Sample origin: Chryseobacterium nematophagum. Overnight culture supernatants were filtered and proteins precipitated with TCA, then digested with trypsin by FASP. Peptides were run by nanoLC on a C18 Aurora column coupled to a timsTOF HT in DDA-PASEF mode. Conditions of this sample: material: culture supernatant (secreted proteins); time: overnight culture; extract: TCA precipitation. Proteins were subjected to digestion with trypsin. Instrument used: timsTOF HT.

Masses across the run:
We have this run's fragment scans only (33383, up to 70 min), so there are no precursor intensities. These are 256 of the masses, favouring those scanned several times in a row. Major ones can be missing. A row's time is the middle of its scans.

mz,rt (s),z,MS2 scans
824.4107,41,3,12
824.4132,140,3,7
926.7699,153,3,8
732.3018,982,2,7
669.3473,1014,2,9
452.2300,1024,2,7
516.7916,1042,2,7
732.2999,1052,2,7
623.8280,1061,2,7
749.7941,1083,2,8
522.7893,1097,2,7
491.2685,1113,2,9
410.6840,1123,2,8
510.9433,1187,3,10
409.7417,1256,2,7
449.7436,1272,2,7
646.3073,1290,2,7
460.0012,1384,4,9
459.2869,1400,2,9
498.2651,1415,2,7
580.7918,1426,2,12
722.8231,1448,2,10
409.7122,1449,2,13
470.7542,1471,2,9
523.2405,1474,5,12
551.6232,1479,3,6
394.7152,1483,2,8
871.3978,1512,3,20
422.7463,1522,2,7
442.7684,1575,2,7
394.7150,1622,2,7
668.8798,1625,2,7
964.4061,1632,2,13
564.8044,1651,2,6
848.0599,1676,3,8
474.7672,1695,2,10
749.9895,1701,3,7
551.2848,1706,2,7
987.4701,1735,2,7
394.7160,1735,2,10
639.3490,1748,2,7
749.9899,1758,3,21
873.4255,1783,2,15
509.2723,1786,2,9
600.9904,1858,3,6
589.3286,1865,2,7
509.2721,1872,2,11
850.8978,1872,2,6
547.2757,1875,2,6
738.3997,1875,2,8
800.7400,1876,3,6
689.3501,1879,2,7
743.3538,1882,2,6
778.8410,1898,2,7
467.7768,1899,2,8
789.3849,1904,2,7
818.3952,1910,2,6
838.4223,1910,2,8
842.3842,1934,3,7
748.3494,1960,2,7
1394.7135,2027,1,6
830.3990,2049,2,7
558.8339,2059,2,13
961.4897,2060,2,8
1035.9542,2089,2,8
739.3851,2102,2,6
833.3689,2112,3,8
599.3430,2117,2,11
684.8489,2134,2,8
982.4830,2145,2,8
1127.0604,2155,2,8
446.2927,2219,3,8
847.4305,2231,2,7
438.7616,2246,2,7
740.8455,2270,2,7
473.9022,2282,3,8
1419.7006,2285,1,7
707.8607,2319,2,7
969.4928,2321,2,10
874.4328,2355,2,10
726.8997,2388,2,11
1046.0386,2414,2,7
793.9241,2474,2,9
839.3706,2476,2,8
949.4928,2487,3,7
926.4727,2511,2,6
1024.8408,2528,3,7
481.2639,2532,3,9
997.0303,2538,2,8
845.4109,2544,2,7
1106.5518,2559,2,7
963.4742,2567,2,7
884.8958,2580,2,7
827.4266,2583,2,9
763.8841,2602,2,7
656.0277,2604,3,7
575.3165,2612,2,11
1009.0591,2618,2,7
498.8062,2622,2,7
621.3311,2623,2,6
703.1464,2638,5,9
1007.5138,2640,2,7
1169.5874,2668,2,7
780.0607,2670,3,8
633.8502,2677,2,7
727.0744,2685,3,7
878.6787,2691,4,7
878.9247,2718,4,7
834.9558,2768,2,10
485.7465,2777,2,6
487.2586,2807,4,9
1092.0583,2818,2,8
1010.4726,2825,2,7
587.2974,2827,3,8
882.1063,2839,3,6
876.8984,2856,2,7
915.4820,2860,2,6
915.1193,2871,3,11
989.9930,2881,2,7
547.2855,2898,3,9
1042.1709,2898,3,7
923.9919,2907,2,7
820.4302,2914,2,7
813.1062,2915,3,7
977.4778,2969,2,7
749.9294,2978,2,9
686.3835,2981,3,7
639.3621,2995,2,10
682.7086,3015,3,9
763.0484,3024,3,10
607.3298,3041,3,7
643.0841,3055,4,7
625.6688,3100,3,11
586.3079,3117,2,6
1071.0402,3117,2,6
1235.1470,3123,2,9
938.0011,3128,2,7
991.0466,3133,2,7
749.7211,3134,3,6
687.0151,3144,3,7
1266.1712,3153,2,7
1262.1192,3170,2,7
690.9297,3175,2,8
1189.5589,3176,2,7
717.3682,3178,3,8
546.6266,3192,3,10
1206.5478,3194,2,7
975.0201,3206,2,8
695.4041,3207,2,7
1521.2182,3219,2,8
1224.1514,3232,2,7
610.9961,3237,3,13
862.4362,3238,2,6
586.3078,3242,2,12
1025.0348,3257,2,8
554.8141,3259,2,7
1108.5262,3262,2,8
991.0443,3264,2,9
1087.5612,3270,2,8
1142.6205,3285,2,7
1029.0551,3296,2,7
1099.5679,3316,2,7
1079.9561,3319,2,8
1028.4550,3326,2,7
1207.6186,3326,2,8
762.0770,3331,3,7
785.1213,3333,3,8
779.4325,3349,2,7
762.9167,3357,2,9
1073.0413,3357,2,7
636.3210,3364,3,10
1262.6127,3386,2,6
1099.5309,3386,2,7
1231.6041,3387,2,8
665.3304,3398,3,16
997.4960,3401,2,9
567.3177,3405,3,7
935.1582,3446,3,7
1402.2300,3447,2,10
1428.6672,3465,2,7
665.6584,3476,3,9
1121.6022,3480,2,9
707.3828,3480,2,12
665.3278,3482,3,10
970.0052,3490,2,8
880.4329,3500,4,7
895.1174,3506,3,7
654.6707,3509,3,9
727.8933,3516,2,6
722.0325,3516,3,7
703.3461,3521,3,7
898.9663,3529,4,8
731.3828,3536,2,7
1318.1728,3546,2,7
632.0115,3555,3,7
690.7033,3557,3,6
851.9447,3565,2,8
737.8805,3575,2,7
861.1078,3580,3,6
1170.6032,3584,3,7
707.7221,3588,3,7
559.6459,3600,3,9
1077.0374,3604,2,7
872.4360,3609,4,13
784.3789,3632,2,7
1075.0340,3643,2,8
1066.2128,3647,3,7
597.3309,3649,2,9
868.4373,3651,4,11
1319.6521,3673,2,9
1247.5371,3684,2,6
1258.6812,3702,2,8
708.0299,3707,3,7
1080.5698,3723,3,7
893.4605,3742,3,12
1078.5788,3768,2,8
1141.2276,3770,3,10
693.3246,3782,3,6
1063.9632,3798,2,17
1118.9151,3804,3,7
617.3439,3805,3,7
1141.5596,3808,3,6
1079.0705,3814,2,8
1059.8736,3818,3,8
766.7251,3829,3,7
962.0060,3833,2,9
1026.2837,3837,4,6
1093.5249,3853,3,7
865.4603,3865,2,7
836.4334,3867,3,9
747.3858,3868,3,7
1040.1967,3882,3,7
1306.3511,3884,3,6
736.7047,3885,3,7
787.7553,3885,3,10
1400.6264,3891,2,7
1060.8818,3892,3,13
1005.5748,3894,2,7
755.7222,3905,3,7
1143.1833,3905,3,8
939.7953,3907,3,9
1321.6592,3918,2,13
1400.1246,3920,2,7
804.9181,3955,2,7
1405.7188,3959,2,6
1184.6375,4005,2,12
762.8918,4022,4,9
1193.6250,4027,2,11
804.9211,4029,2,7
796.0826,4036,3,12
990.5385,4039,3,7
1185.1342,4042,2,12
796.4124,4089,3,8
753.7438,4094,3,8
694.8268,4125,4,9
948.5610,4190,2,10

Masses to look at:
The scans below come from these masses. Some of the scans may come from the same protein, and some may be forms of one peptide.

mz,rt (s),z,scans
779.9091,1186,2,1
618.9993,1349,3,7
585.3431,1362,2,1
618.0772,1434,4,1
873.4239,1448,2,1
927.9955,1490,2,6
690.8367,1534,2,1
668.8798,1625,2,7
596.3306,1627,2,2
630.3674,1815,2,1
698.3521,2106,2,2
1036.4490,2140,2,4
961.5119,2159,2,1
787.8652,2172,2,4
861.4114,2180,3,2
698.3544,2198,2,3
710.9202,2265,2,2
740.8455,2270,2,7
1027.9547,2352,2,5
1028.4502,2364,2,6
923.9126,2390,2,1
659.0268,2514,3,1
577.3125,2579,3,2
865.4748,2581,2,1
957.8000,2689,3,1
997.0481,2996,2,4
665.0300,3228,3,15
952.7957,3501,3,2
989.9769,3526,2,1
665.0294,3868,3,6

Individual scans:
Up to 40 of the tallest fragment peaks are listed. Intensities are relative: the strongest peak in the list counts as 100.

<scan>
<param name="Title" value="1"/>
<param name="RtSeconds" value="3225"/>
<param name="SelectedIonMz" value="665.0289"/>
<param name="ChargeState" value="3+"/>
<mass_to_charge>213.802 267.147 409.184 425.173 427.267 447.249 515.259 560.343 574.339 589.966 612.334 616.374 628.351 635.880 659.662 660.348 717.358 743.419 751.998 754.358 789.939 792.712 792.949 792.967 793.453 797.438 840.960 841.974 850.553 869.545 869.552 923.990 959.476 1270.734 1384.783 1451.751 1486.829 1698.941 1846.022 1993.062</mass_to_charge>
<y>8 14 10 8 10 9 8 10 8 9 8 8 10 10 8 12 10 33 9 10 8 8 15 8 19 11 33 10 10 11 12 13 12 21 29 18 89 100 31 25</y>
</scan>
Peptide: FFNVTNTGDKPLVLSNVK (very strong)
Protein: DUF1573 domain-containing protein (D1632_06425, A0A3M7LBB2)
Identified fragments:
| m/z | ion |
|---|---|
| 267.147 | a2 |
| 409.184 | b3 |
| 447.249 | y4 |
| 560.343 | y5 |
| 635.880 | y12++ |
| 743.419 | y14++ |
| 792.949 | y15++ |
| 793.453 | y15++ iso1 |
| 840.960 | y16-H2O++ |
| 869.545 | y8 |
| 923.990 | b17++ |
| 1270.734 | y12 |
| 1384.783 | y13 |
| 1698.941 | y16 |
| 1846.022 | y17 |

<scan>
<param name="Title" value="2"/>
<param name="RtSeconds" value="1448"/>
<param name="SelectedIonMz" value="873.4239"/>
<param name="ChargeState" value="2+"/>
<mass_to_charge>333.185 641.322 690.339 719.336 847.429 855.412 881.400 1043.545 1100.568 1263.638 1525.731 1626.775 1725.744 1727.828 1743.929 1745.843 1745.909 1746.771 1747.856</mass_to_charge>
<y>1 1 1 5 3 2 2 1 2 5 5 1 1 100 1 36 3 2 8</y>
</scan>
Peptide: TTFDYGTIKPSSDGTR (strong)
Protein: DUF1573 domain-containing protein (D1632_06425, A0A3M7LBB2)
Identified fragments:
| m/z | ion |
|---|---|
| 333.185 | y3 |
| 641.322 | y12++ |
| 690.339 | y13-NH3++ |
| 719.336 | y7 |
| 847.429 | y8 |
| 881.400 | b8-H2O |
| 1043.545 | y10-H2O |
| 1100.568 | y11-H2O |
| 1263.638 | y12-H2O |
| 1525.731 | y14-H2O |
| 1626.775 | y15-H2O |
| 1745.843 | parent |

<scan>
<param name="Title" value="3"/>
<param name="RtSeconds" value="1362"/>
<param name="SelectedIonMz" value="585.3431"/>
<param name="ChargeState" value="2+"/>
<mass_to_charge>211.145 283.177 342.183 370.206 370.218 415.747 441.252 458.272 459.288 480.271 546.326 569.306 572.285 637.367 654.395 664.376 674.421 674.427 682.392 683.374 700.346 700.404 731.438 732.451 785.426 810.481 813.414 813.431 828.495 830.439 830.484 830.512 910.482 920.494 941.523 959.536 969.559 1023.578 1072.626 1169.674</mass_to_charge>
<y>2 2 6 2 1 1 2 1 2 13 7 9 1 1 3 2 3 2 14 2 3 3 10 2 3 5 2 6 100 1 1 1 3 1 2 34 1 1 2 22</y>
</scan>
Peptide: PIMPGKSAQIK (very strong)
Protein: DUF1573 domain-containing protein (D1632_06425, A0A3M7LBB2)
Identified fragments:
| m/z | ion |
|---|---|
| 211.145 | b2 |
| 283.177 | int(PGK) |
| 342.183 | b3 |
| 459.288 | y4 |
| 480.271 | y9++ |
| 546.326 | y5 |
| 569.306 | int(PGKSAQ) |
| 674.421 | y6 |
| 731.438 | y7 |
| 810.481 | y8-H2O |
| 828.495 | y8 |
| 910.482 | b9 |
| 941.523 | y9-H2O |
| 959.536 | y9 |
| 1023.578 | b10 |
| 1072.626 | y10 |
| 1169.674 | parent |

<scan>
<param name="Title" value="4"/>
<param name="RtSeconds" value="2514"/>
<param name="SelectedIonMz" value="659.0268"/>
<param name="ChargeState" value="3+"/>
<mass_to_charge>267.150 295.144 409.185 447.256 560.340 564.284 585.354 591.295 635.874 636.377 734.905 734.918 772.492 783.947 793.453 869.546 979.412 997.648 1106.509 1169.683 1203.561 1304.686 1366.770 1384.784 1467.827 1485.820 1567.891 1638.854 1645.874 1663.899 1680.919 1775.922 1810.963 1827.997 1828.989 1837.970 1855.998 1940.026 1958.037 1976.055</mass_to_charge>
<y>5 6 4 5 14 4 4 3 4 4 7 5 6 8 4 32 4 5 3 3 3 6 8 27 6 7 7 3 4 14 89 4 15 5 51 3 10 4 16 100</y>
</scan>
Against scan 1, this peptide measures about 18.01 Da lighter. Shared peaks include that scan's b3, y4, y5, y8, y12++ and y13. Moved by the same mass, divided by the ion's charge: scan 1's y15++ to 783.947, y16 to 1680.919, y17 to 1827.997.
Peptide: FFNVT(-h2o)NTGDKPLVLSNVK (moderate)
Protein: DUF1573 domain-containing protein (D1632_06425, A0A3M7LBB2), if the peptide is right
Identified fragments:
| m/z | ion |
|---|---|
| 267.150 | a2 |
| 295.144 | b2 |
| 409.185 | b3 |
| 447.256 | y4 |
| 560.340 | y5 |
| 585.354 | y11++ |
| 591.295 | b5 |
| 635.874 | y12++ |
| 636.377 | y12++ iso1 |
| 772.492 | y7 |
| 783.947 | y15++ |
| 869.546 | y8 |
| 997.648 | y9 |
| 1106.509 | b10 |
| 1169.683 | y11 |
| 1203.561 | b11 |
| 1366.770 | y13-H2O |
| 1384.784 | y13 |
| 1467.827 | y14 |
| 1663.899 | y16-NH3 |
| 1680.919 | y16 |
| 1810.963 | b17-H2O |
| 1827.997 | y17 |
| 1828.989 | b17 |

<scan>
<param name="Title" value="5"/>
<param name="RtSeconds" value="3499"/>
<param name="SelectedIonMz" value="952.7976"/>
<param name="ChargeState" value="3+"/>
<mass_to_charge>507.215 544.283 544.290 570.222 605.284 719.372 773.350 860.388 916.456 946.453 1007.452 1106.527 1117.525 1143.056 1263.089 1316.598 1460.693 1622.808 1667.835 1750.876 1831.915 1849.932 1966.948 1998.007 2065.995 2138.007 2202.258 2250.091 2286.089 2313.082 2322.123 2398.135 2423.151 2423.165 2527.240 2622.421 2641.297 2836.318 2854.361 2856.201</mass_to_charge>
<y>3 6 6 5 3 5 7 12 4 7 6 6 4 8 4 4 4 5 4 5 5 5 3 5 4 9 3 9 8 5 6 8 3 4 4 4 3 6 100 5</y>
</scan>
Peptide: VGYNTAIN(deam)GPFNKMIEVFSNDPANSR (weak); VGYNTAINGPFN(deam)KMIEVFSNDPANSR (very weak)
Positional isomers that this scan does not fully resolve.
Protein: DUF1573 domain-containing protein (D1632_06425, A0A3M7LBB2)
Identified fragments, taking the likeliest candidate:
| m/z | ion |
|---|---|
| 544.283 | y5 |
| 719.372 | b7 |
| 773.350 | y7 |
| 860.388 | y8 |
| 916.456 | b17-H2O++ |
| 1007.452 | y9 |
| 1106.527 | y10 |
| 1117.525 | b11-H2O |
| 1750.876 | b16 |
| 1831.915 | b17-H2O |
| 1849.932 | b17 |
| 2065.995 | b19-H2O |
| 2138.007 | y19 |
| 2313.082 | b21 |
| 2322.123 | y21 |
| 2423.165 | y22 |

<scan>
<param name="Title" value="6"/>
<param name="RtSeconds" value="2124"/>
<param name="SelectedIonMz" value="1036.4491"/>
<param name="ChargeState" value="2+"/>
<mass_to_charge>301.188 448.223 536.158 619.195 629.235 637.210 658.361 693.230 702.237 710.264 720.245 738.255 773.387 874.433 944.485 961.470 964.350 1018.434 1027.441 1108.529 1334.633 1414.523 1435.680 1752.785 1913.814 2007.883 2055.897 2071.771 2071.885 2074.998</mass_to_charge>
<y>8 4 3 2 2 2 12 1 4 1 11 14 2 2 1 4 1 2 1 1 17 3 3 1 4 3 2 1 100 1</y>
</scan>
Peptide: ASC(cam)GC(cam)TTPQ(deam)FSTDPIM(ox)PGK (strong)
Protein: DUF1573 domain-containing protein (D1632_06425, A0A3M7LBB2)
Identified fragments:
| m/z | ion |
|---|---|
| 301.188 | y3 |
| 448.223 | y4 |
| 536.158 | b5 |
| 619.195 | b6-H2O |
| 637.210 | b6 |
| 658.361 | y6 |
| 710.264 | a7 |
| 720.245 | b7-H2O |
| 738.255 | b7 |
| 773.387 | y7 |
| 874.433 | y8 |
| 961.470 | y9 |
| 964.350 | b9 |
| 1027.441 | parent-H2O++ |
| 1108.529 | y10 |
| 1334.633 | y12 |
| 1414.523 | b13 |
| 1435.680 | y13 |
| 1913.814 | y17 |
| 2071.885 | parent |

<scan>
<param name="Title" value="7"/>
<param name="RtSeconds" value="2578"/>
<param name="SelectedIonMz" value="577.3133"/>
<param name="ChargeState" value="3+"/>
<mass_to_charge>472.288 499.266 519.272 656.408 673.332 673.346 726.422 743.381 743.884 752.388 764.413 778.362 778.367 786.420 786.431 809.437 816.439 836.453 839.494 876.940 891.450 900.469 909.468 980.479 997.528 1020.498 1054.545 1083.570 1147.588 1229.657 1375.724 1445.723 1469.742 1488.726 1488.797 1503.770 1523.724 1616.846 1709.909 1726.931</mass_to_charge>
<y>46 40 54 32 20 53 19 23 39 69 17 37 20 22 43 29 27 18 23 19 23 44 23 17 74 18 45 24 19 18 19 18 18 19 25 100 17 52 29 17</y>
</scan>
Peptide: LLQNLKEIEEPFEK (strong)
Protein: Adenylosuccinate lyase (D1632_12985, A0A3M7L8H7)
Identified fragments:
| m/z | ion |
|---|---|
| 743.381 | y12-H2O++ |
| 743.884 | y12-NH3++ |
| 752.388 | y12++ |
| 778.362 | y6 |
| 839.494 | b7 |
| 891.450 | y7 |
| 1020.498 | y8 |
| 1375.724 | y11 |
| 1503.770 | y12 |
| 1616.846 | y13 |

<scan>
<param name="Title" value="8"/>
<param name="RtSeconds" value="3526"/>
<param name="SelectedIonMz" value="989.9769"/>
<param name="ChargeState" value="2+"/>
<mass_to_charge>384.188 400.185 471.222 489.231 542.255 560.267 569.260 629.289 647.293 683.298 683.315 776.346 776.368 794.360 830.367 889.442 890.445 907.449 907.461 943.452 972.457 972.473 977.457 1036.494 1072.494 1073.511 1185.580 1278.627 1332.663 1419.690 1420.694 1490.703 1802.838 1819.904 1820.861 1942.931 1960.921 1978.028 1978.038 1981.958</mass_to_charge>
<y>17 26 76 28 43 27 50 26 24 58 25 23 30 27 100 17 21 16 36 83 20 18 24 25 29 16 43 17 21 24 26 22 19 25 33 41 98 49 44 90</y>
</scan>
Peptide: GTTGTAASFLELFNGDYSK (very strong)
Protein: Adenylosuccinate lyase (D1632_12985, A0A3M7L8H7)
Identified fragments:
| m/z | ion |
|---|---|
| 400.185 | b5-H2O |
| 471.222 | b6-H2O |
| 489.231 | b6 |
| 542.255 | b7-H2O |
| 560.267 | b7 |
| 569.260 | y5 |
| 629.289 | b8-H2O |
| 647.293 | b8 |
| 683.298 | y6 |
| 776.368 | b9-H2O |
| 794.360 | b9 |
| 830.367 | y7 |
| 889.442 | b10-H2O |
| 907.449 | b10 |
| 943.452 | y8 |
| 1036.494 | b11 |
| 1072.494 | y9 |
| 1185.580 | y10 |
| 1278.627 | b13-H2O |
| 1332.663 | y11 |
| 1419.690 | y12 |
| 1420.694 | y12 iso1 |
| 1490.703 | y13 |
| 1802.838 | y17-H2O |
| 1820.861 | y17 |

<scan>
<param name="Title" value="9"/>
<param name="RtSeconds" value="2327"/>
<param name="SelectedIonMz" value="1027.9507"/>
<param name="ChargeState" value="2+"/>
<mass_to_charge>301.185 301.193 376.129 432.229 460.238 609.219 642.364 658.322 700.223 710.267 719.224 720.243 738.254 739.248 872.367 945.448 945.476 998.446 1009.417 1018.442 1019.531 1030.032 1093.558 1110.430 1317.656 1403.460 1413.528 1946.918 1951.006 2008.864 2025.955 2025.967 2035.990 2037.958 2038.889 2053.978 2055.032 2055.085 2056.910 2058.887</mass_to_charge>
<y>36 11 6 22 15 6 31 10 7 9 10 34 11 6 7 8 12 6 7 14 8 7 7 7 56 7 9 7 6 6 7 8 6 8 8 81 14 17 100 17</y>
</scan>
Compared with scan 6, the neutral mass is about 17.00 Da lighter. Shared peaks include scan 6's b7 and y3. Shifted by that mass: that scan's y12 to 1317.656.
Peptide: ASC(cam)GC(cam)TTPQFSTDPIMPGK (strong)
Protein: DUF1573 domain-containing protein (D1632_06425, A0A3M7LBB2)
Identified fragments:
| m/z | ion |
|---|---|
| 301.185 | y3 |
| 376.129 | b4 |
| 432.229 | y4 |
| 642.364 | y6 |
| 720.243 | b7-H2O |
| 738.254 | b7 |
| 945.476 | y9 |
| 1110.430 | b10 |
| 1317.656 | y12 |
| 1413.528 | b13 |

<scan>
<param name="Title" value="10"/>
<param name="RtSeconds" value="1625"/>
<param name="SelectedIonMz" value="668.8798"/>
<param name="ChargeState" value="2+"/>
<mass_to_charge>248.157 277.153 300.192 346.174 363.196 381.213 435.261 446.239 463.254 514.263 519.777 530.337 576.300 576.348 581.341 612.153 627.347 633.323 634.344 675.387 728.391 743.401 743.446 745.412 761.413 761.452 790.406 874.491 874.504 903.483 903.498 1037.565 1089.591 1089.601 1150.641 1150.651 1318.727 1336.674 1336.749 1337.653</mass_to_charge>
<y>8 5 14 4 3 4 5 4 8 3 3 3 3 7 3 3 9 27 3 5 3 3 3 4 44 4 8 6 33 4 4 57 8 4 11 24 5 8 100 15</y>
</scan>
Peptide: SVIYIKGNVDTK (very strong)
Protein: DUF1573 domain-containing protein (D1632_06425, A0A3M7LBB2)
Identified fragments:
| m/z | ion |
|---|---|
| 248.157 | y2 |
| 277.153 | int(IY) |
| 300.192 | b3 |
| 381.213 | y7++ |
| 435.261 | a4 |
| 463.254 | b4 |
| 576.300 | y5 |
| 576.348 | b5 |
| 633.323 | y6 |
| 743.401 | y7-H2O |
| 743.446 | b7-H2O |
| 761.413 | y7 |
| 761.452 | b7 |
| 874.504 | y8 |
| 1037.565 | y9 |
| 1089.591 | b10 |
| 1150.651 | y10 |
| 1336.749 | parent |

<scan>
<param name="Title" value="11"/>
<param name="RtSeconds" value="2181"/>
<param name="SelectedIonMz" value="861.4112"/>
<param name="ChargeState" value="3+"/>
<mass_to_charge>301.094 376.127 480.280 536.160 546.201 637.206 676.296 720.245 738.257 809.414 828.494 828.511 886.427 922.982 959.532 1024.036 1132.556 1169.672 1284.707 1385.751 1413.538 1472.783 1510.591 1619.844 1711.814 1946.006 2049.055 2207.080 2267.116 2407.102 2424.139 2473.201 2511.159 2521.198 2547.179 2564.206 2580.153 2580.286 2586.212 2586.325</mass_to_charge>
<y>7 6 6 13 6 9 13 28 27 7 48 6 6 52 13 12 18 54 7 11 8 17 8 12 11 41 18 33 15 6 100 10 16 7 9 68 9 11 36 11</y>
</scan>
Compared with scan 9, the neutral mass is about 527.32 Da heavier. Recurring here: scan 9's b4, b7 and b13. Moved by the same mass: scan 9's y3 to 828.494 (y8 here), y6 to 1169.672 (y11 here), y9 to 1472.783 (y14 here).
Peptide: ASC(cam)GC(cam)TTPQFSTDPIMPGKSAQIK (very strong)
Protein: DUF1573 domain-containing protein (D1632_06425, A0A3M7LBB2)
Identified fragments:
| m/z | ion |
|---|---|
| 301.094 | b3-H2O |
| 376.127 | b4 |
| 536.160 | b5 |
| 637.206 | b6 |
| 676.296 | int(PQFSTD) |
| 720.245 | b7-H2O |
| 738.257 | b7 |
| 828.494 | y8 |
| 922.982 | y17++ |
| 959.532 | y9 |
| 1024.036 | y19++ |
| 1132.556 | y21++ |
| 1169.672 | y11 |
| 1284.707 | y12 |
| 1385.751 | y13 |
| 1413.538 | b13 |
| 1472.783 | y14 |
| 1510.591 | b14 |
| 1619.844 | y15 |
| 1946.006 | y18 |
| 2207.080 | y20 |
| 2407.102 | y22-NH3 |
| 2424.139 | y22 |
| 2511.159 | y23 |

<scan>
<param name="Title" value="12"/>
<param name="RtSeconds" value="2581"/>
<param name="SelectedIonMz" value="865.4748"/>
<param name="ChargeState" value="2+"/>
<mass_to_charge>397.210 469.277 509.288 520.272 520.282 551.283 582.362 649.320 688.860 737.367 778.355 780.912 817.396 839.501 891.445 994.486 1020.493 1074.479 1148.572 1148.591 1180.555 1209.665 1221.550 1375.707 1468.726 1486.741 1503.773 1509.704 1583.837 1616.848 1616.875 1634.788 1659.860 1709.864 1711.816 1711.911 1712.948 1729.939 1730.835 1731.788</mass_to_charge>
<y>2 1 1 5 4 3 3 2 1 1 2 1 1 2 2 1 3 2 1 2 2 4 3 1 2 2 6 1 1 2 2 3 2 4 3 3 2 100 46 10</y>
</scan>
Same neutral mass as scan 7, in a different charge state and at about the same time. Recurring here: scan 7's b7, y6, y7, y8, y11, y12 and y13.
Peptide: LLQNLKEIEEPFEK (strong)
Protein: Adenylosuccinate lyase (D1632_12985, A0A3M7L8H7)
Identified fragments:
| m/z | ion |
|---|---|
| 469.277 | b4 |
| 520.272 | y4 |
| 582.362 | b5 |
| 649.320 | y5 |
| 778.355 | y6 |
| 839.501 | b7 |
| 891.445 | y7 |
| 1020.493 | y8 |
| 1148.591 | y9 |
| 1375.707 | y11 |
| 1486.741 | y12-NH3 |
| 1503.773 | y12 |
| 1583.837 | b13 |
| 1616.848 | y13 |
| 1729.939 | parent |

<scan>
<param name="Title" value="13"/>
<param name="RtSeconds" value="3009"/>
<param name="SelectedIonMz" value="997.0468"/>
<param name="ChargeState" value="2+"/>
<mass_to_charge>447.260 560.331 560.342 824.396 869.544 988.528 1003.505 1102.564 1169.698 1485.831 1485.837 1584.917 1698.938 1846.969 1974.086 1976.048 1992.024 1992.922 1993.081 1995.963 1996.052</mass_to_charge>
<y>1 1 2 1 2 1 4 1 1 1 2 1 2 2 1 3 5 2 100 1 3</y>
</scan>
Same neutral mass as scan 1, in a different charge state, but 4 min earlier. Shared peaks include scan 1's y4, y5, y8 and y16.
Peptide: FFNVTNTGDKPLVLSNVK (strong)
Protein: DUF1573 domain-containing protein (D1632_06425, A0A3M7LBB2)
Identified fragments:
| m/z | ion |
|---|---|
| 447.260 | y4 |
| 560.342 | y5 |
| 824.396 | b7 |
| 869.544 | y8 |
| 988.528 | parent-NH3++ |
| 1169.698 | y11 |
| 1485.831 | y14 |
| 1584.917 | y15 |
| 1698.938 | y16 |
| 1846.969 | b17 |
| 1993.081 | parent |

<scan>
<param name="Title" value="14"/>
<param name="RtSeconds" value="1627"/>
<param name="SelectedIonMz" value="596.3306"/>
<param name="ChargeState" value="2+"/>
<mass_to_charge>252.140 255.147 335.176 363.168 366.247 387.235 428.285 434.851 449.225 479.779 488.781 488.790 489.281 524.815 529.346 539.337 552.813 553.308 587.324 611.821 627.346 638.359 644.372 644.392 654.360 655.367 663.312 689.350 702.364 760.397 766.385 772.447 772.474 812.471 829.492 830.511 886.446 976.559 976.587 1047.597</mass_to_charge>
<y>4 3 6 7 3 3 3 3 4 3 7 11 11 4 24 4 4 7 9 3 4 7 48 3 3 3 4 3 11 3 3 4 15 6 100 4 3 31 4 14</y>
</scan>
Peptide: SGAFGKDQILR (very strong)
Protein: Crp/Fnr family transcriptional regulator (D1631_04425, A0A3M7TE15)
Identified fragments:
| m/z | ion |
|---|---|
| 363.168 | b4 |
| 479.779 | y8-H2O++ |
| 488.781 | y8++ |
| 529.346 | y4 |
| 552.813 | y10++ |
| 587.324 | parent-H2O++ |
| 627.346 | y5-NH3 |
| 644.372 | y5 |
| 663.312 | b7 |
| 772.474 | y6 |
| 812.471 | y7-NH3 |
| 829.492 | y7 |
| 886.446 | b9-H2O |
| 976.559 | y8 |
| 1047.597 | y9 |

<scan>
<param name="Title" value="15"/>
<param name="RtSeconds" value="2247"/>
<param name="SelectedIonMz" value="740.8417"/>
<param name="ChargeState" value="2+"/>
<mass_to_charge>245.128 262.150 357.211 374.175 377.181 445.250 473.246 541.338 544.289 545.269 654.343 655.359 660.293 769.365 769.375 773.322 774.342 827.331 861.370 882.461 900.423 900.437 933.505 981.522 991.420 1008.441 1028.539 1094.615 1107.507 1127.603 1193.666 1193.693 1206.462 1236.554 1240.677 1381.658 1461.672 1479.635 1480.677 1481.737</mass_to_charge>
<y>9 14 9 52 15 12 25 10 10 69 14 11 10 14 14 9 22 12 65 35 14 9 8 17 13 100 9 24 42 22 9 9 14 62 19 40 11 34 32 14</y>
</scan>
Peptide: MIEVFSNDPAN(deam)SR (very strong)
Protein: DUF1573 domain-containing protein (D1632_06425, A0A3M7LBB2)
Identified fragments:
| m/z | ion |
|---|---|
| 245.128 | b2 |
| 262.150 | y2 |
| 374.175 | b3 |
| 377.181 | y3 |
| 445.250 | a4 |
| 473.246 | b4 |
| 545.269 | y5 |
| 660.293 | y6 |
| 774.342 | y7 |
| 861.370 | y8 |
| 991.420 | y9-NH3 |
| 1008.441 | y9 |
| 1107.507 | y10 |
| 1236.554 | y11 |
| 1480.677 | parent |

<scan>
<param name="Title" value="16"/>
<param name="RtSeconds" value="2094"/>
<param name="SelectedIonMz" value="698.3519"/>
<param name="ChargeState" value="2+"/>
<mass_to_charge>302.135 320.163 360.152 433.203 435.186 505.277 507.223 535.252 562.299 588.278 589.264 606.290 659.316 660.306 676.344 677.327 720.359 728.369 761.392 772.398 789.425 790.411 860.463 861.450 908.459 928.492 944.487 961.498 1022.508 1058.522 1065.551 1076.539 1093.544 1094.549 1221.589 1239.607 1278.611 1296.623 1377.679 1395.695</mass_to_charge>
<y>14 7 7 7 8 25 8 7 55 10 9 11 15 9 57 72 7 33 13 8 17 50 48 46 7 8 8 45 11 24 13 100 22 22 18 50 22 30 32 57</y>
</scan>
Peptide: VGYN(deam)TAINGPFNK (moderate); VGYNTAIN(deam)GPFNK (very weak)
Positional isomers that this scan does not fully resolve.
Protein: DUF1573 domain-containing protein (D1632_06425, A0A3M7LBB2)
Identified fragments, taking the likeliest candidate:
| m/z | ion |
|---|---|
| 320.163 | b3 |
| 435.186 | b4 |
| 505.277 | y4 |
| 562.299 | y5 |
| 589.264 | b6-H2O |
| 659.316 | y6-NH3 |
| 676.344 | y6 |
| 720.359 | b7 |
| 772.398 | y7-NH3 |
| 789.425 | y7 |
| 860.463 | y8 |
| 944.487 | y9-NH3 |
| 1058.522 | y10-H2O |
| 1076.539 | y10 |
| 1221.589 | y11-H2O |
| 1239.607 | y11 |
| 1278.611 | y12-H2O |
| 1296.623 | y12 |
| 1395.695 | parent |

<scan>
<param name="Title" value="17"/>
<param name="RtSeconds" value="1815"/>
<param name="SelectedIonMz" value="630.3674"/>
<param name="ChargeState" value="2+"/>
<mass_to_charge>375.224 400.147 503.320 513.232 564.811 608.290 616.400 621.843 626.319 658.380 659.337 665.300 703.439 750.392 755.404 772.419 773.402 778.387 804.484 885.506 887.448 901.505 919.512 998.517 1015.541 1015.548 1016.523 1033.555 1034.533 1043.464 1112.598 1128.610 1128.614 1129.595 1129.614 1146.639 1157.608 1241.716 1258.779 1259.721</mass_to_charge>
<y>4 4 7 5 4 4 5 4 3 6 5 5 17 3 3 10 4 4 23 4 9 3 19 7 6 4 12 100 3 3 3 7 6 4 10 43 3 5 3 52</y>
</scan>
Peptide: ILNDTSLKLDK (very strong)
Protein: Adenylosuccinate lyase (D1632_12985, A0A3M7L8H7)
Identified fragments:
| m/z | ion |
|---|---|
| 375.224 | y3 |
| 503.320 | y4 |
| 616.400 | y5 |
| 626.319 | b6-H2O |
| 703.439 | y6 |
| 804.484 | y7 |
| 885.506 | b8 |
| 901.505 | y8-H2O |
| 919.512 | y8 |
| 1015.541 | y9-H2O |
| 1016.523 | y9-NH3 |
| 1033.555 | y9 |
| 1129.614 | y10-NH3 |
| 1146.639 | y10 |
| 1259.721 | parent |

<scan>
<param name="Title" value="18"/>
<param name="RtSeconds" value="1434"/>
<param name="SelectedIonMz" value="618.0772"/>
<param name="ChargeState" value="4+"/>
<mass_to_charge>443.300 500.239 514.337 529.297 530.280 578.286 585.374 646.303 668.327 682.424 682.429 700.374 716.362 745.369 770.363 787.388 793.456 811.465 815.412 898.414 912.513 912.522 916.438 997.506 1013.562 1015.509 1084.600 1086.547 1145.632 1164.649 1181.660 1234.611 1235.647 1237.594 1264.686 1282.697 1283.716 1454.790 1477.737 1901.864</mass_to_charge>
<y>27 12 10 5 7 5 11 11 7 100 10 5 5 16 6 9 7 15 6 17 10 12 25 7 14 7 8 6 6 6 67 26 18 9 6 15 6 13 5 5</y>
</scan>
Peptide: GNVDTKTAEVATTPATTEPAAPAKK (very strong)
Protein: DUF1573 domain-containing protein (D1632_06425, A0A3M7LBB2)
Identified fragments:
| m/z | ion |
|---|---|
| 443.300 | y4 |
| 500.239 | int(PATTE) |
| 514.337 | y5 |
| 585.374 | y6 |
| 682.424 | y7 |
| 716.362 | b7 |
| 770.363 | b8-NH3 |
| 787.388 | b8 |
| 793.456 | y8-H2O |
| 811.465 | y8 |
| 898.414 | b9-H2O |
| 912.513 | y9 |
| 916.438 | b9 |
| 997.506 | b10-H2O |
| 1013.562 | y10 |
| 1015.509 | b10 |
| 1084.600 | y11 |
| 1086.547 | b11 |
| 1181.660 | y12 |
| 1264.686 | y13-H2O |
| 1282.697 | y13 |
| 1454.790 | y15 |

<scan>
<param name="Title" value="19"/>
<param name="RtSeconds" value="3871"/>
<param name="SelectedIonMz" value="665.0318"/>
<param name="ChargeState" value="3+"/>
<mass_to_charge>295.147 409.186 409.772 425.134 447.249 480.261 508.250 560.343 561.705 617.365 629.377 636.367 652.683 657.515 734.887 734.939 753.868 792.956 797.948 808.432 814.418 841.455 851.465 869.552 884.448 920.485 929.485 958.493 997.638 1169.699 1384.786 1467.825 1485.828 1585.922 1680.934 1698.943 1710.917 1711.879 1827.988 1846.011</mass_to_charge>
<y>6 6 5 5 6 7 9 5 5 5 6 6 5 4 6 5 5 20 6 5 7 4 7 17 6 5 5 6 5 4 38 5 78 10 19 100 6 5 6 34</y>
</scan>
The same neutral mass as scan 13, in a different charge state, but 14 min later. Shared peaks include scan 13's y4, y5, y8, y11, y14 and y16.
Peptide: FFNVTNTGDKPLVLSNVK (very strong)
Protein: DUF1573 domain-containing protein (D1632_06425, A0A3M7LBB2)
Identified fragments:
| m/z | ion |
|---|---|
| 295.147 | b2 |
| 409.186 | b3 |
| 447.249 | y4 |
| 480.261 | a4 |
| 508.250 | b4 |
| 560.343 | y5 |
| 792.956 | y15++ |
| 808.432 | b15-H2O++ |
| 841.455 | y16-NH3++ |
| 869.552 | y8 |
| 997.638 | y9 |
| 1169.699 | y11 |
| 1384.786 | y13 |
| 1467.825 | y14-H2O |
| 1485.828 | y14 |
| 1680.934 | y16-H2O |
| 1698.943 | y16 |
| 1827.988 | y17-H2O |
| 1846.011 | y17 |

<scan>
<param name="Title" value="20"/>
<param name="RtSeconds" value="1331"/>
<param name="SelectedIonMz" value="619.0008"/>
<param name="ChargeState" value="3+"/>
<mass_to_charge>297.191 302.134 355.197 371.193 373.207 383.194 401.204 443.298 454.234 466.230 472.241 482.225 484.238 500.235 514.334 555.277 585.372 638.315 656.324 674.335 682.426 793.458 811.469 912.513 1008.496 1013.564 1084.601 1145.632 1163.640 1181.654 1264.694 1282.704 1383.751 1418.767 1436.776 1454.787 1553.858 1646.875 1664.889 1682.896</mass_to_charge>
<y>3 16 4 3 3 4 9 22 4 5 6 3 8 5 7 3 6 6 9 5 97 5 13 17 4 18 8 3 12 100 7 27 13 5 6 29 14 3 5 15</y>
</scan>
Relative to scan 18, this peptide measures about 614.30 Da lighter. Shared peaks include scan 18's y7, y8, y9, y10, y11, y12, y13 and y15. Shifted by that mass: scan 18's b9 to 302.134 (b3 here), b10 to 401.204 (b4 here), b11 to 472.241 (b5 here).
Peptide: TAEVATTPATTEPAAPAKK (very strong)
Protein: DUF1573 domain-containing protein (D1632_06425, A0A3M7LBB2)
Identified fragments:
| m/z | ion |
|---|---|
| 297.191 | int(PAK) |
| 302.134 | b3 |
| 371.193 | int(AEVA) |
| 373.207 | a4 |
| 383.194 | b4-H2O |
| 401.204 | b4 |
| 443.298 | y4 |
| 454.234 | b5-H2O |
| 472.241 | b5 |
| 500.235 | int(PATTE) |
| 514.334 | y5 |
| 555.277 | b6-H2O |
| 585.372 | y6 |
| 656.324 | b7-H2O |
| 674.335 | b7 |
| 682.426 | y7 |
| 793.458 | y8-H2O |
| 811.469 | y8 |
| 912.513 | y9 |
| 1013.564 | y10 |
| 1084.601 | y11 |
| 1163.640 | y12-H2O |
| 1181.654 | y12 |
| 1264.694 | y13-H2O |
| 1282.704 | y13 |
| 1383.751 | y14 |
| 1436.776 | y15-H2O |
| 1454.787 | y15 |
| 1553.858 | y16 |
| 1664.889 | y17-H2O |
| 1682.896 | y17 |

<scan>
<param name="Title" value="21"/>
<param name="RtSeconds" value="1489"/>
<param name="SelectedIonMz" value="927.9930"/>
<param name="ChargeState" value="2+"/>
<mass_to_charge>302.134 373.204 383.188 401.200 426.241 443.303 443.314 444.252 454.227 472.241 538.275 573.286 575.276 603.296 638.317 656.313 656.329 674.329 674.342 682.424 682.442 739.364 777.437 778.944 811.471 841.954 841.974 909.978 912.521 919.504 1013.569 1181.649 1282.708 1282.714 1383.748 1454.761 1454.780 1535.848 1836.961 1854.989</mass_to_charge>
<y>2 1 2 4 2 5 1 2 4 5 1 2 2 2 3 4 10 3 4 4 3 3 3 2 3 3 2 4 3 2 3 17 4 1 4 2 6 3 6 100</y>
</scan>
The same neutral mass as scan 20, in a different charge state, but 3 min later. Recurring here: scan 20's y7, y8, y9, y10, y12, y13, y14 and y15.
Peptide: TAEVATTPATTEPAAPAKK (very strong)
Protein: DUF1573 domain-containing protein (D1632_06425, A0A3M7LBB2)
Identified fragments:
| m/z | ion |
|---|---|
| 302.134 | b3 |
| 383.188 | b4-H2O |
| 401.200 | b4 |
| 443.303 | y4 |
| 454.227 | b5-H2O |
| 472.241 | b5 |
| 573.286 | b6 |
| 656.329 | b7-H2O |
| 674.342 | b7 |
| 682.424 | y7 |
| 777.437 | y16++ |
| 811.471 | y8 |
| 841.954 | y17++ |
| 912.521 | y9 |
| 1013.569 | y10 |
| 1181.649 | y12 |
| 1282.708 | y13 |
| 1383.748 | y14 |
| 1454.780 | y15 |
| 1535.848 | y16-H2O |
| 1854.989 | parent |

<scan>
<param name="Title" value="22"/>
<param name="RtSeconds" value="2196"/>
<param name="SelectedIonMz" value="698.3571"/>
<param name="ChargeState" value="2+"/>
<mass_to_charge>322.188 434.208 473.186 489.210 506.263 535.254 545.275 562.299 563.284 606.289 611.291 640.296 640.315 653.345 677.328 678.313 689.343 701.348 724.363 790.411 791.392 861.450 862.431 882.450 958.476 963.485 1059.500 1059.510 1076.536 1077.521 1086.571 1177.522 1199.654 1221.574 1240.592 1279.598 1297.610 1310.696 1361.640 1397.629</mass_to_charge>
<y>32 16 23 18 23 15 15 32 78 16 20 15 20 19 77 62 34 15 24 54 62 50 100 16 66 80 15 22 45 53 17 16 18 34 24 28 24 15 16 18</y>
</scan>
Peptide: VGYNTAINGPFN(deam)K (moderate); VGYNTAIN(deam)GPFNK (very weak)
Positional isomers that this scan does not fully resolve.
Protein: DUF1573 domain-containing protein (D1632_06425, A0A3M7LBB2), if the peptide is right
Identified fragments, taking the likeliest candidate:
| m/z | ion |
|---|---|
| 434.208 | b4 |
| 506.263 | y4 |
| 535.254 | b5 |
| 563.284 | y5 |
| 606.289 | b6 |
| 640.296 | y12-NH3++ |
| 677.328 | y6 |
| 689.343 | parent-H2O++ |
| 790.411 | y7 |
| 861.450 | y8 |
| 1059.510 | y10-NH3 |
| 1076.536 | y10 |
| 1279.598 | y12-NH3 |

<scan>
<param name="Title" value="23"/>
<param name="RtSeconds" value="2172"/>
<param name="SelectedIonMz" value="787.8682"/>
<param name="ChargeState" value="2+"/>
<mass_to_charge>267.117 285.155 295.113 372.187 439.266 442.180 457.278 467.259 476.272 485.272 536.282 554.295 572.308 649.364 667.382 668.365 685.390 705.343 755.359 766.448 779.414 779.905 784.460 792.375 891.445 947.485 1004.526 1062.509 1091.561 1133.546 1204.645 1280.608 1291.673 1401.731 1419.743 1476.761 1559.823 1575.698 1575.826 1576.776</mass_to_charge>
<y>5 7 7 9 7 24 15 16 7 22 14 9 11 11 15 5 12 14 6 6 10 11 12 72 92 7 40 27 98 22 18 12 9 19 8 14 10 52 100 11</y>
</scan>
Peptide: no confident match

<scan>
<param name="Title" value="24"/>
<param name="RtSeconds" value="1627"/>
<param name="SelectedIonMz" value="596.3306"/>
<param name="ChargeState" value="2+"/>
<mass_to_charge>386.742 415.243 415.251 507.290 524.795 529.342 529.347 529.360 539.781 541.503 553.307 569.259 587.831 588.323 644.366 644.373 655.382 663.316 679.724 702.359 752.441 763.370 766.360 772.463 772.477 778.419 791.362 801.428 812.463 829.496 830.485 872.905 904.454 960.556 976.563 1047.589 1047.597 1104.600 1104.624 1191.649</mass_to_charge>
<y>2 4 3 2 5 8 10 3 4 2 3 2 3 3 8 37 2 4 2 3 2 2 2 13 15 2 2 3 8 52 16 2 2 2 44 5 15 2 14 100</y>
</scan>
Same precursor as scan 14 and at about the same time. Recurring here: that scan's b7, y4, y5, y6, y7, y8 and y9.
Peptide: SGAFGKDQILR (very strong)
Protein: Crp/Fnr family transcriptional regulator (D1631_04425, A0A3M7TE15)
Identified fragments:
| m/z | ion |
|---|---|
| 386.742 | y6++ |
| 415.251 | y7++ |
| 529.347 | y4 |
| 644.373 | y5 |
| 663.316 | b7 |
| 772.463 | y6 |
| 791.362 | b8 |
| 812.463 | y7-NH3 |
| 829.496 | y7 |
| 904.454 | b9 |
| 976.563 | y8 |
| 1047.597 | y9 |
| 1104.624 | y10 |
| 1191.649 | parent |

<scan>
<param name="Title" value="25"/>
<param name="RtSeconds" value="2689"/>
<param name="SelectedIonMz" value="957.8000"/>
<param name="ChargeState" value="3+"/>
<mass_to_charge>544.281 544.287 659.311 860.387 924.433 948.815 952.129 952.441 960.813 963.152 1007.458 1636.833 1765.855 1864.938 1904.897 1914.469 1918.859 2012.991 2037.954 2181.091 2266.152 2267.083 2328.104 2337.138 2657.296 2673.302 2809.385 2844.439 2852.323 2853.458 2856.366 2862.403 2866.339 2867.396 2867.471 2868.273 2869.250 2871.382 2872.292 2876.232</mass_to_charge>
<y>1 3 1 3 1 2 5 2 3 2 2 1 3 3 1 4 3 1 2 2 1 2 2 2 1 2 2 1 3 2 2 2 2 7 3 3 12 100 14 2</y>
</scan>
Peptide: VGYNTAINGPFNKM(ox)IEVFSNDPANSR (strong)
Protein: DUF1573 domain-containing protein (D1632_06425, A0A3M7LBB2)
Identified fragments:
| m/z | ion |
|---|---|
| 544.281 | y5 |
| 659.311 | y6 |
| 860.387 | y8 |
| 952.129 | parent-NH3+++ |
| 1007.458 | y9 |
| 1636.833 | b15 |
| 1765.855 | b16 |
| 1864.938 | b17 |
| 2328.104 | b21 |
| 2337.138 | y21 |
| 2871.382 | parent |

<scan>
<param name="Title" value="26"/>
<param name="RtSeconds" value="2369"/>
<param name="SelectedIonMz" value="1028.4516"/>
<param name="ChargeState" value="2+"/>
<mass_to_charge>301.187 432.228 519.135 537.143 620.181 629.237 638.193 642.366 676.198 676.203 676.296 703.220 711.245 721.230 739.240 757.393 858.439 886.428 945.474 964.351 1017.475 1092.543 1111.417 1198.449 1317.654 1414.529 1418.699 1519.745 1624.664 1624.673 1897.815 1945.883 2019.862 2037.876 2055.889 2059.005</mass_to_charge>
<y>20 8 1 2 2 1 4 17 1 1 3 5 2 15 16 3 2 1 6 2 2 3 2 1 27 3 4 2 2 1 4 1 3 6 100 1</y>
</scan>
Peptide: not identified

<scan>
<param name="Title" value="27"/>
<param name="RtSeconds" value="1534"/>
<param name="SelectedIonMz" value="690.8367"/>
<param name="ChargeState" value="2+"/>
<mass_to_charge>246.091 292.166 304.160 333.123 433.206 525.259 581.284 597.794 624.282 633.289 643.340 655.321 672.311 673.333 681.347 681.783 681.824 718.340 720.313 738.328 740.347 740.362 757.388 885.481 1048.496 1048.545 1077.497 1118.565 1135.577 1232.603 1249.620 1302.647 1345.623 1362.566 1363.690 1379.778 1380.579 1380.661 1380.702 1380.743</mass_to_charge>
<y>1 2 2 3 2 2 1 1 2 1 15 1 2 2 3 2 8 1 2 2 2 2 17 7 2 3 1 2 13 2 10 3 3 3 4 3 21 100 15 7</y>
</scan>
Peptide: MNSYKNPLEER (very strong)
Protein: Adenylosuccinate lyase (D1632_12985, A0A3M7L8H7)
Identified fragments:
| m/z | ion |
|---|---|
| 246.091 | b2 |
| 304.160 | y2 |
| 333.123 | b3 |
| 433.206 | y3 |
| 624.282 | b5 |
| 643.340 | y5 |
| 681.824 | parent-H2O++ |
| 720.313 | b6-H2O |
| 738.328 | b6 |
| 740.362 | y6-NH3 |
| 757.388 | y6 |
| 885.481 | y7 |
| 1048.545 | y8 |
| 1077.497 | b9 |
| 1118.565 | y9-NH3 |
| 1135.577 | y9 |
| 1232.603 | y10-NH3 |
| 1249.620 | y10 |
| 1380.661 | parent |

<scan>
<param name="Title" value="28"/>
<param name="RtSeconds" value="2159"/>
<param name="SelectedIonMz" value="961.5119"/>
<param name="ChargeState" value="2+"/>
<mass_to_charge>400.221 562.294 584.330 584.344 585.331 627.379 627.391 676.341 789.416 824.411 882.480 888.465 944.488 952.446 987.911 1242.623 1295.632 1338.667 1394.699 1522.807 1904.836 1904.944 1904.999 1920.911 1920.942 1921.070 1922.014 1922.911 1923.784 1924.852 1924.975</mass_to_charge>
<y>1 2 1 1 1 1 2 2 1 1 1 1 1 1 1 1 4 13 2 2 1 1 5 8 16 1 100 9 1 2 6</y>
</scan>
Peptide: SAQIKVGYNTAINGPFNK (strong)
Protein: DUF1573 domain-containing protein (D1632_06425, A0A3M7LBB2)
Identified fragments:
| m/z | ion |
|---|---|
| 400.221 | b4 |
| 562.294 | y5 |
| 627.379 | b6 |
| 676.341 | y6 |
| 789.416 | y7 |
| 882.480 | y16++ |
| 888.465 | b17++ |
| 944.488 | b9-NH3 |
| 1295.632 | y12 |
| 1394.699 | y13 |
| 1522.807 | y14 |
| 1922.014 | parent |

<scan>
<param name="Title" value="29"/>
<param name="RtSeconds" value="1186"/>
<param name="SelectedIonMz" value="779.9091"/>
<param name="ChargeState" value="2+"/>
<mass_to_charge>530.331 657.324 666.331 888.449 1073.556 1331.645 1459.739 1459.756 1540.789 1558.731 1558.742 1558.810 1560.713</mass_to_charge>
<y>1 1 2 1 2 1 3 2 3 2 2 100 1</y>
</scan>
Peptide: VKEEGKENDLIER (strong)
Protein: Adenylosuccinate lyase (D1632_12985, A0A3M7L8H7)
Identified fragments:
| m/z | ion |
|---|---|
| 530.331 | y4 |
| 657.324 | y11-H2O++ |
| 666.331 | y11++ |
| 888.449 | y7 |
| 1073.556 | y9 |
| 1331.645 | y11 |
| 1459.739 | y12 |
| 1558.810 | parent |

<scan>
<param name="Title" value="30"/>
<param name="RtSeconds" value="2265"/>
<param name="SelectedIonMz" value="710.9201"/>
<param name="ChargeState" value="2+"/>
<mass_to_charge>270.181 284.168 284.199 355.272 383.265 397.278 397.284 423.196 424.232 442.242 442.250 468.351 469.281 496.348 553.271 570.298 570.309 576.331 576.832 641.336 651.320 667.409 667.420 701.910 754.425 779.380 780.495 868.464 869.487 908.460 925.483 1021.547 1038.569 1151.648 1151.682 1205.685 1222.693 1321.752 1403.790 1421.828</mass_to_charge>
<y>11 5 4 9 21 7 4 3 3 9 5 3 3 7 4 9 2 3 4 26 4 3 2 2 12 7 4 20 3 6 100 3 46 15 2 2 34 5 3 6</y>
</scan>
Peptide: VVALLGNIAQSAHK (very strong)
Protein: Adenylosuccinate lyase (D1632_12985, A0A3M7L8H7)
Identified fragments:
| m/z | ion |
|---|---|
| 270.181 | b3 |
| 284.168 | y2 |
| 284.199 | int(VAL) |
| 355.272 | a4 |
| 383.265 | b4 |
| 397.278 | int(VALL) |
| 424.232 | y4-H2O |
| 442.242 | y4 |
| 468.351 | a5 |
| 496.348 | b5 |
| 553.271 | y5-NH3 |
| 570.298 | y5 |
| 576.331 | y11++ |
| 576.832 | y11++ iso1 |
| 641.336 | y6 |
| 667.409 | b7 |
| 701.910 | parent-H2O++ |
| 754.425 | y7 |
| 780.495 | b8 |
| 868.464 | y8 |
| 908.460 | y9-NH3 |
| 925.483 | y9 |
| 1021.547 | y10-NH3 |
| 1038.569 | y10 |
| 1151.648 | y11 |
| 1222.693 | y12 |
| 1321.752 | y13 |

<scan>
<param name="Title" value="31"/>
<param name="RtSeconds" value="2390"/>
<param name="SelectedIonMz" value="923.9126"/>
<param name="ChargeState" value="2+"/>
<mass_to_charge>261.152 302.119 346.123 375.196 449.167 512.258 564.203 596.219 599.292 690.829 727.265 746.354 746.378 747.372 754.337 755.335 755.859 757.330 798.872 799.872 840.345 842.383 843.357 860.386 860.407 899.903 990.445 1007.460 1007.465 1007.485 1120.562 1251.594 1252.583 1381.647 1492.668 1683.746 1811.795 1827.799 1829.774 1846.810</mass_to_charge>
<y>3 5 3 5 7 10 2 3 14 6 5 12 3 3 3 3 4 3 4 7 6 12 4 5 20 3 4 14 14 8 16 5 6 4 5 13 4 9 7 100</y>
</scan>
Peptide: YSSEEMLFNFSHNNK (very strong)
Protein: Adenylosuccinate lyase (D1632_12985, A0A3M7L8H7)
Identified fragments:
| m/z | ion |
|---|---|
| 261.152 | y2 |
| 346.123 | int(SEE) |
| 375.196 | y3 |
| 449.167 | b4-H2O |
| 512.258 | y4 |
| 596.219 | b5 |
| 599.292 | y5 |
| 690.829 | y11++ |
| 727.265 | b6 |
| 746.354 | y6 |
| 755.335 | y12++ |
| 798.872 | y13++ |
| 840.345 | b7 |
| 842.383 | y14++ |
| 860.407 | y7 |
| 990.445 | y8-NH3 |
| 1007.465 | y8 |
| 1120.562 | y9 |
| 1251.594 | y10 |
| 1492.668 | y12-NH3 |
| 1683.746 | y14 |
| 1846.810 | parent |

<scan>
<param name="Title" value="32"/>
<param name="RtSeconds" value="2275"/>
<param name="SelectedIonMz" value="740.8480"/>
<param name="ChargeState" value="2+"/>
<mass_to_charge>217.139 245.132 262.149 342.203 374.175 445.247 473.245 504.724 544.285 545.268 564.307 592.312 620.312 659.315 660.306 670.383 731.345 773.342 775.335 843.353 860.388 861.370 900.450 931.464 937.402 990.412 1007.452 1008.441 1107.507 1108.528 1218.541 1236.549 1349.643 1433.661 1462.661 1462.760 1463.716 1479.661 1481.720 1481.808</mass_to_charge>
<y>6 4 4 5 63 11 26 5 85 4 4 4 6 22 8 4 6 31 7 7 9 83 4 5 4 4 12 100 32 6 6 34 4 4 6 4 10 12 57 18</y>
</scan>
The same precursor as scan 15 and at about the same time. A modification may sit on another residue here, which would move the fragments between the two sites. The peaks in common include scan 15's b2, b3, b4, y2, y8, y9, y10 and y11.
Peptide: MIEVFSN(deam)DPANSR (moderate)
Protein: DUF1573 domain-containing protein (D1632_06425, A0A3M7LBB2), if the peptide is right
Identified fragments:
| m/z | ion |
|---|---|
| 217.139 | a2 |
| 245.132 | b2 |
| 262.149 | y2 |
| 342.203 | int(IEV) |
| 374.175 | b3 |
| 445.247 | a4 |
| 473.245 | b4 |
| 504.724 | y9++ |
| 544.285 | y5 |
| 620.312 | b5 |
| 659.315 | y6 |
| 843.353 | y8-H2O |
| 861.370 | y8 |
| 937.402 | b8 |
| 1008.441 | y9 |
| 1107.507 | y10 |
| 1218.541 | y11-H2O |
| 1236.549 | y11 |
| 1349.643 | y12 |

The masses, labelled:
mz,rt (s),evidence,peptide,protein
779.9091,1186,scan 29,VKEEGKENDLIER,Adenylosuccinate lyase (A0A3M7L8H7)
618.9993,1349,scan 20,TAEVATTPATTEPAAPAKK,DUF1573 domain-containing protein (A0A3M7LBB2)
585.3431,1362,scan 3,PIMPGKSAQIK,DUF1573 domain-containing protein (A0A3M7LBB2)
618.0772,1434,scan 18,GNVDTKTAEVATTPATTEPAAPAKK,DUF1573 domain-containing protein (A0A3M7LBB2)
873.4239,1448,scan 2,TTFDYGTIKPSSDGTR,DUF1573 domain-containing protein (A0A3M7LBB2)
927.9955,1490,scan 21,TAEVATTPATTEPAAPAKK,DUF1573 domain-containing protein (A0A3M7LBB2)
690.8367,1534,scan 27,MNSYKNPLEER,Adenylosuccinate lyase (A0A3M7L8H7)
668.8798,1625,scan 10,SVIYIKGNVDTK,DUF1573 domain-containing protein (A0A3M7LBB2)
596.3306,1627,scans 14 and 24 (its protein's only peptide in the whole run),SGAFGKDQILR,Crp/Fnr family transcriptional regulator (A0A3M7TE15) (rests on one peptide)
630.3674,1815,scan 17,ILNDTSLKLDK,Adenylosuccinate lyase (A0A3M7L8H7)
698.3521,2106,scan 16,VGYN(deam)TAINGPFNK (site uncertain),DUF1573 domain-containing protein (A0A3M7LBB2)
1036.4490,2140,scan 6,ASC(cam)GC(cam)TTPQ(deam)FSTDPIM(ox)PGK,DUF1573 domain-containing protein (A0A3M7LBB2)
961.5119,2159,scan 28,SAQIKVGYNTAINGPFNK,DUF1573 domain-containing protein (A0A3M7LBB2)
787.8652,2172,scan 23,no label,-
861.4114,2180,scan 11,ASC(cam)GC(cam)TTPQFSTDPIMPGKSAQIK,DUF1573 domain-containing protein (A0A3M7LBB2)
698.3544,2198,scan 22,VGYNTAINGPFN(deam)K (uncertain),"DUF1573 domain-containing protein (A0A3M7LBB2), if the peptide is right"
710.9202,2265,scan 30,VVALLGNIAQSAHK,Adenylosuccinate lyase (A0A3M7L8H7)
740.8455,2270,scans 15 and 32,MIEVFSNDPAN(deam)SR,DUF1573 domain-containing protein (A0A3M7LBB2)
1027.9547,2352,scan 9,ASC(cam)GC(cam)TTPQFSTDPIMPGK,DUF1573 domain-containing protein (A0A3M7LBB2)
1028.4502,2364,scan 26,no label,-
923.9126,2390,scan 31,YSSEEMLFNFSHNNK,Adenylosuccinate lyase (A0A3M7L8H7)
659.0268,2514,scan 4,FFNVT(-h2o)NTGDKPLVLSNVK (uncertain),"DUF1573 domain-containing protein (A0A3M7LBB2), if the peptide is right"
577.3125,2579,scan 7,LLQNLKEIEEPFEK,Adenylosuccinate lyase (A0A3M7L8H7)
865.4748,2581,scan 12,LLQNLKEIEEPFEK,Adenylosuccinate lyase (A0A3M7L8H7)
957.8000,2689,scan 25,VGYNTAINGPFNKM(ox)IEVFSNDPANSR,DUF1573 domain-containing protein (A0A3M7LBB2)
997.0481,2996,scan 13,FFNVTNTGDKPLVLSNVK,DUF1573 domain-containing protein (A0A3M7LBB2)
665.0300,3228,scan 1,FFNVTNTGDKPLVLSNVK,DUF1573 domain-containing protein (A0A3M7LBB2)
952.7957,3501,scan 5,VGYNTAIN(deam)GPFNKMIEVFSNDPANSR (site uncertain),DUF1573 domain-containing protein (A0A3M7LBB2)
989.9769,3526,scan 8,GTTGTAASFLELFNGDYSK,Adenylosuccinate lyase (A0A3M7L8H7)
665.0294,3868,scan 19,FFNVTNTGDKPLVLSNVK,DUF1573 domain-containing protein (A0A3M7LBB2)

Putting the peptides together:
- Scans 1, 2, 3, 5, 6, 9, 10, 11, 13, 15, 16, 18, 19, 20, 21, 25 and 28: 12 peptides of DUF1573 domain-containing protein (D1632_06425, A0A3M7LBB2). These scans cover residues 27-141 of its 149 residues. Scans 4, 22 and 32 may belong here too.
- Scans 7, 8, 12, 17, 27, 29, 30 and 31: 7 peptides of Adenylosuccinate lyase (D1632_12985, A0A3M7L8H7). These scans cover residues 1-26, 191-209, 242-255, 262-275 and 405-428 of its 475 residues.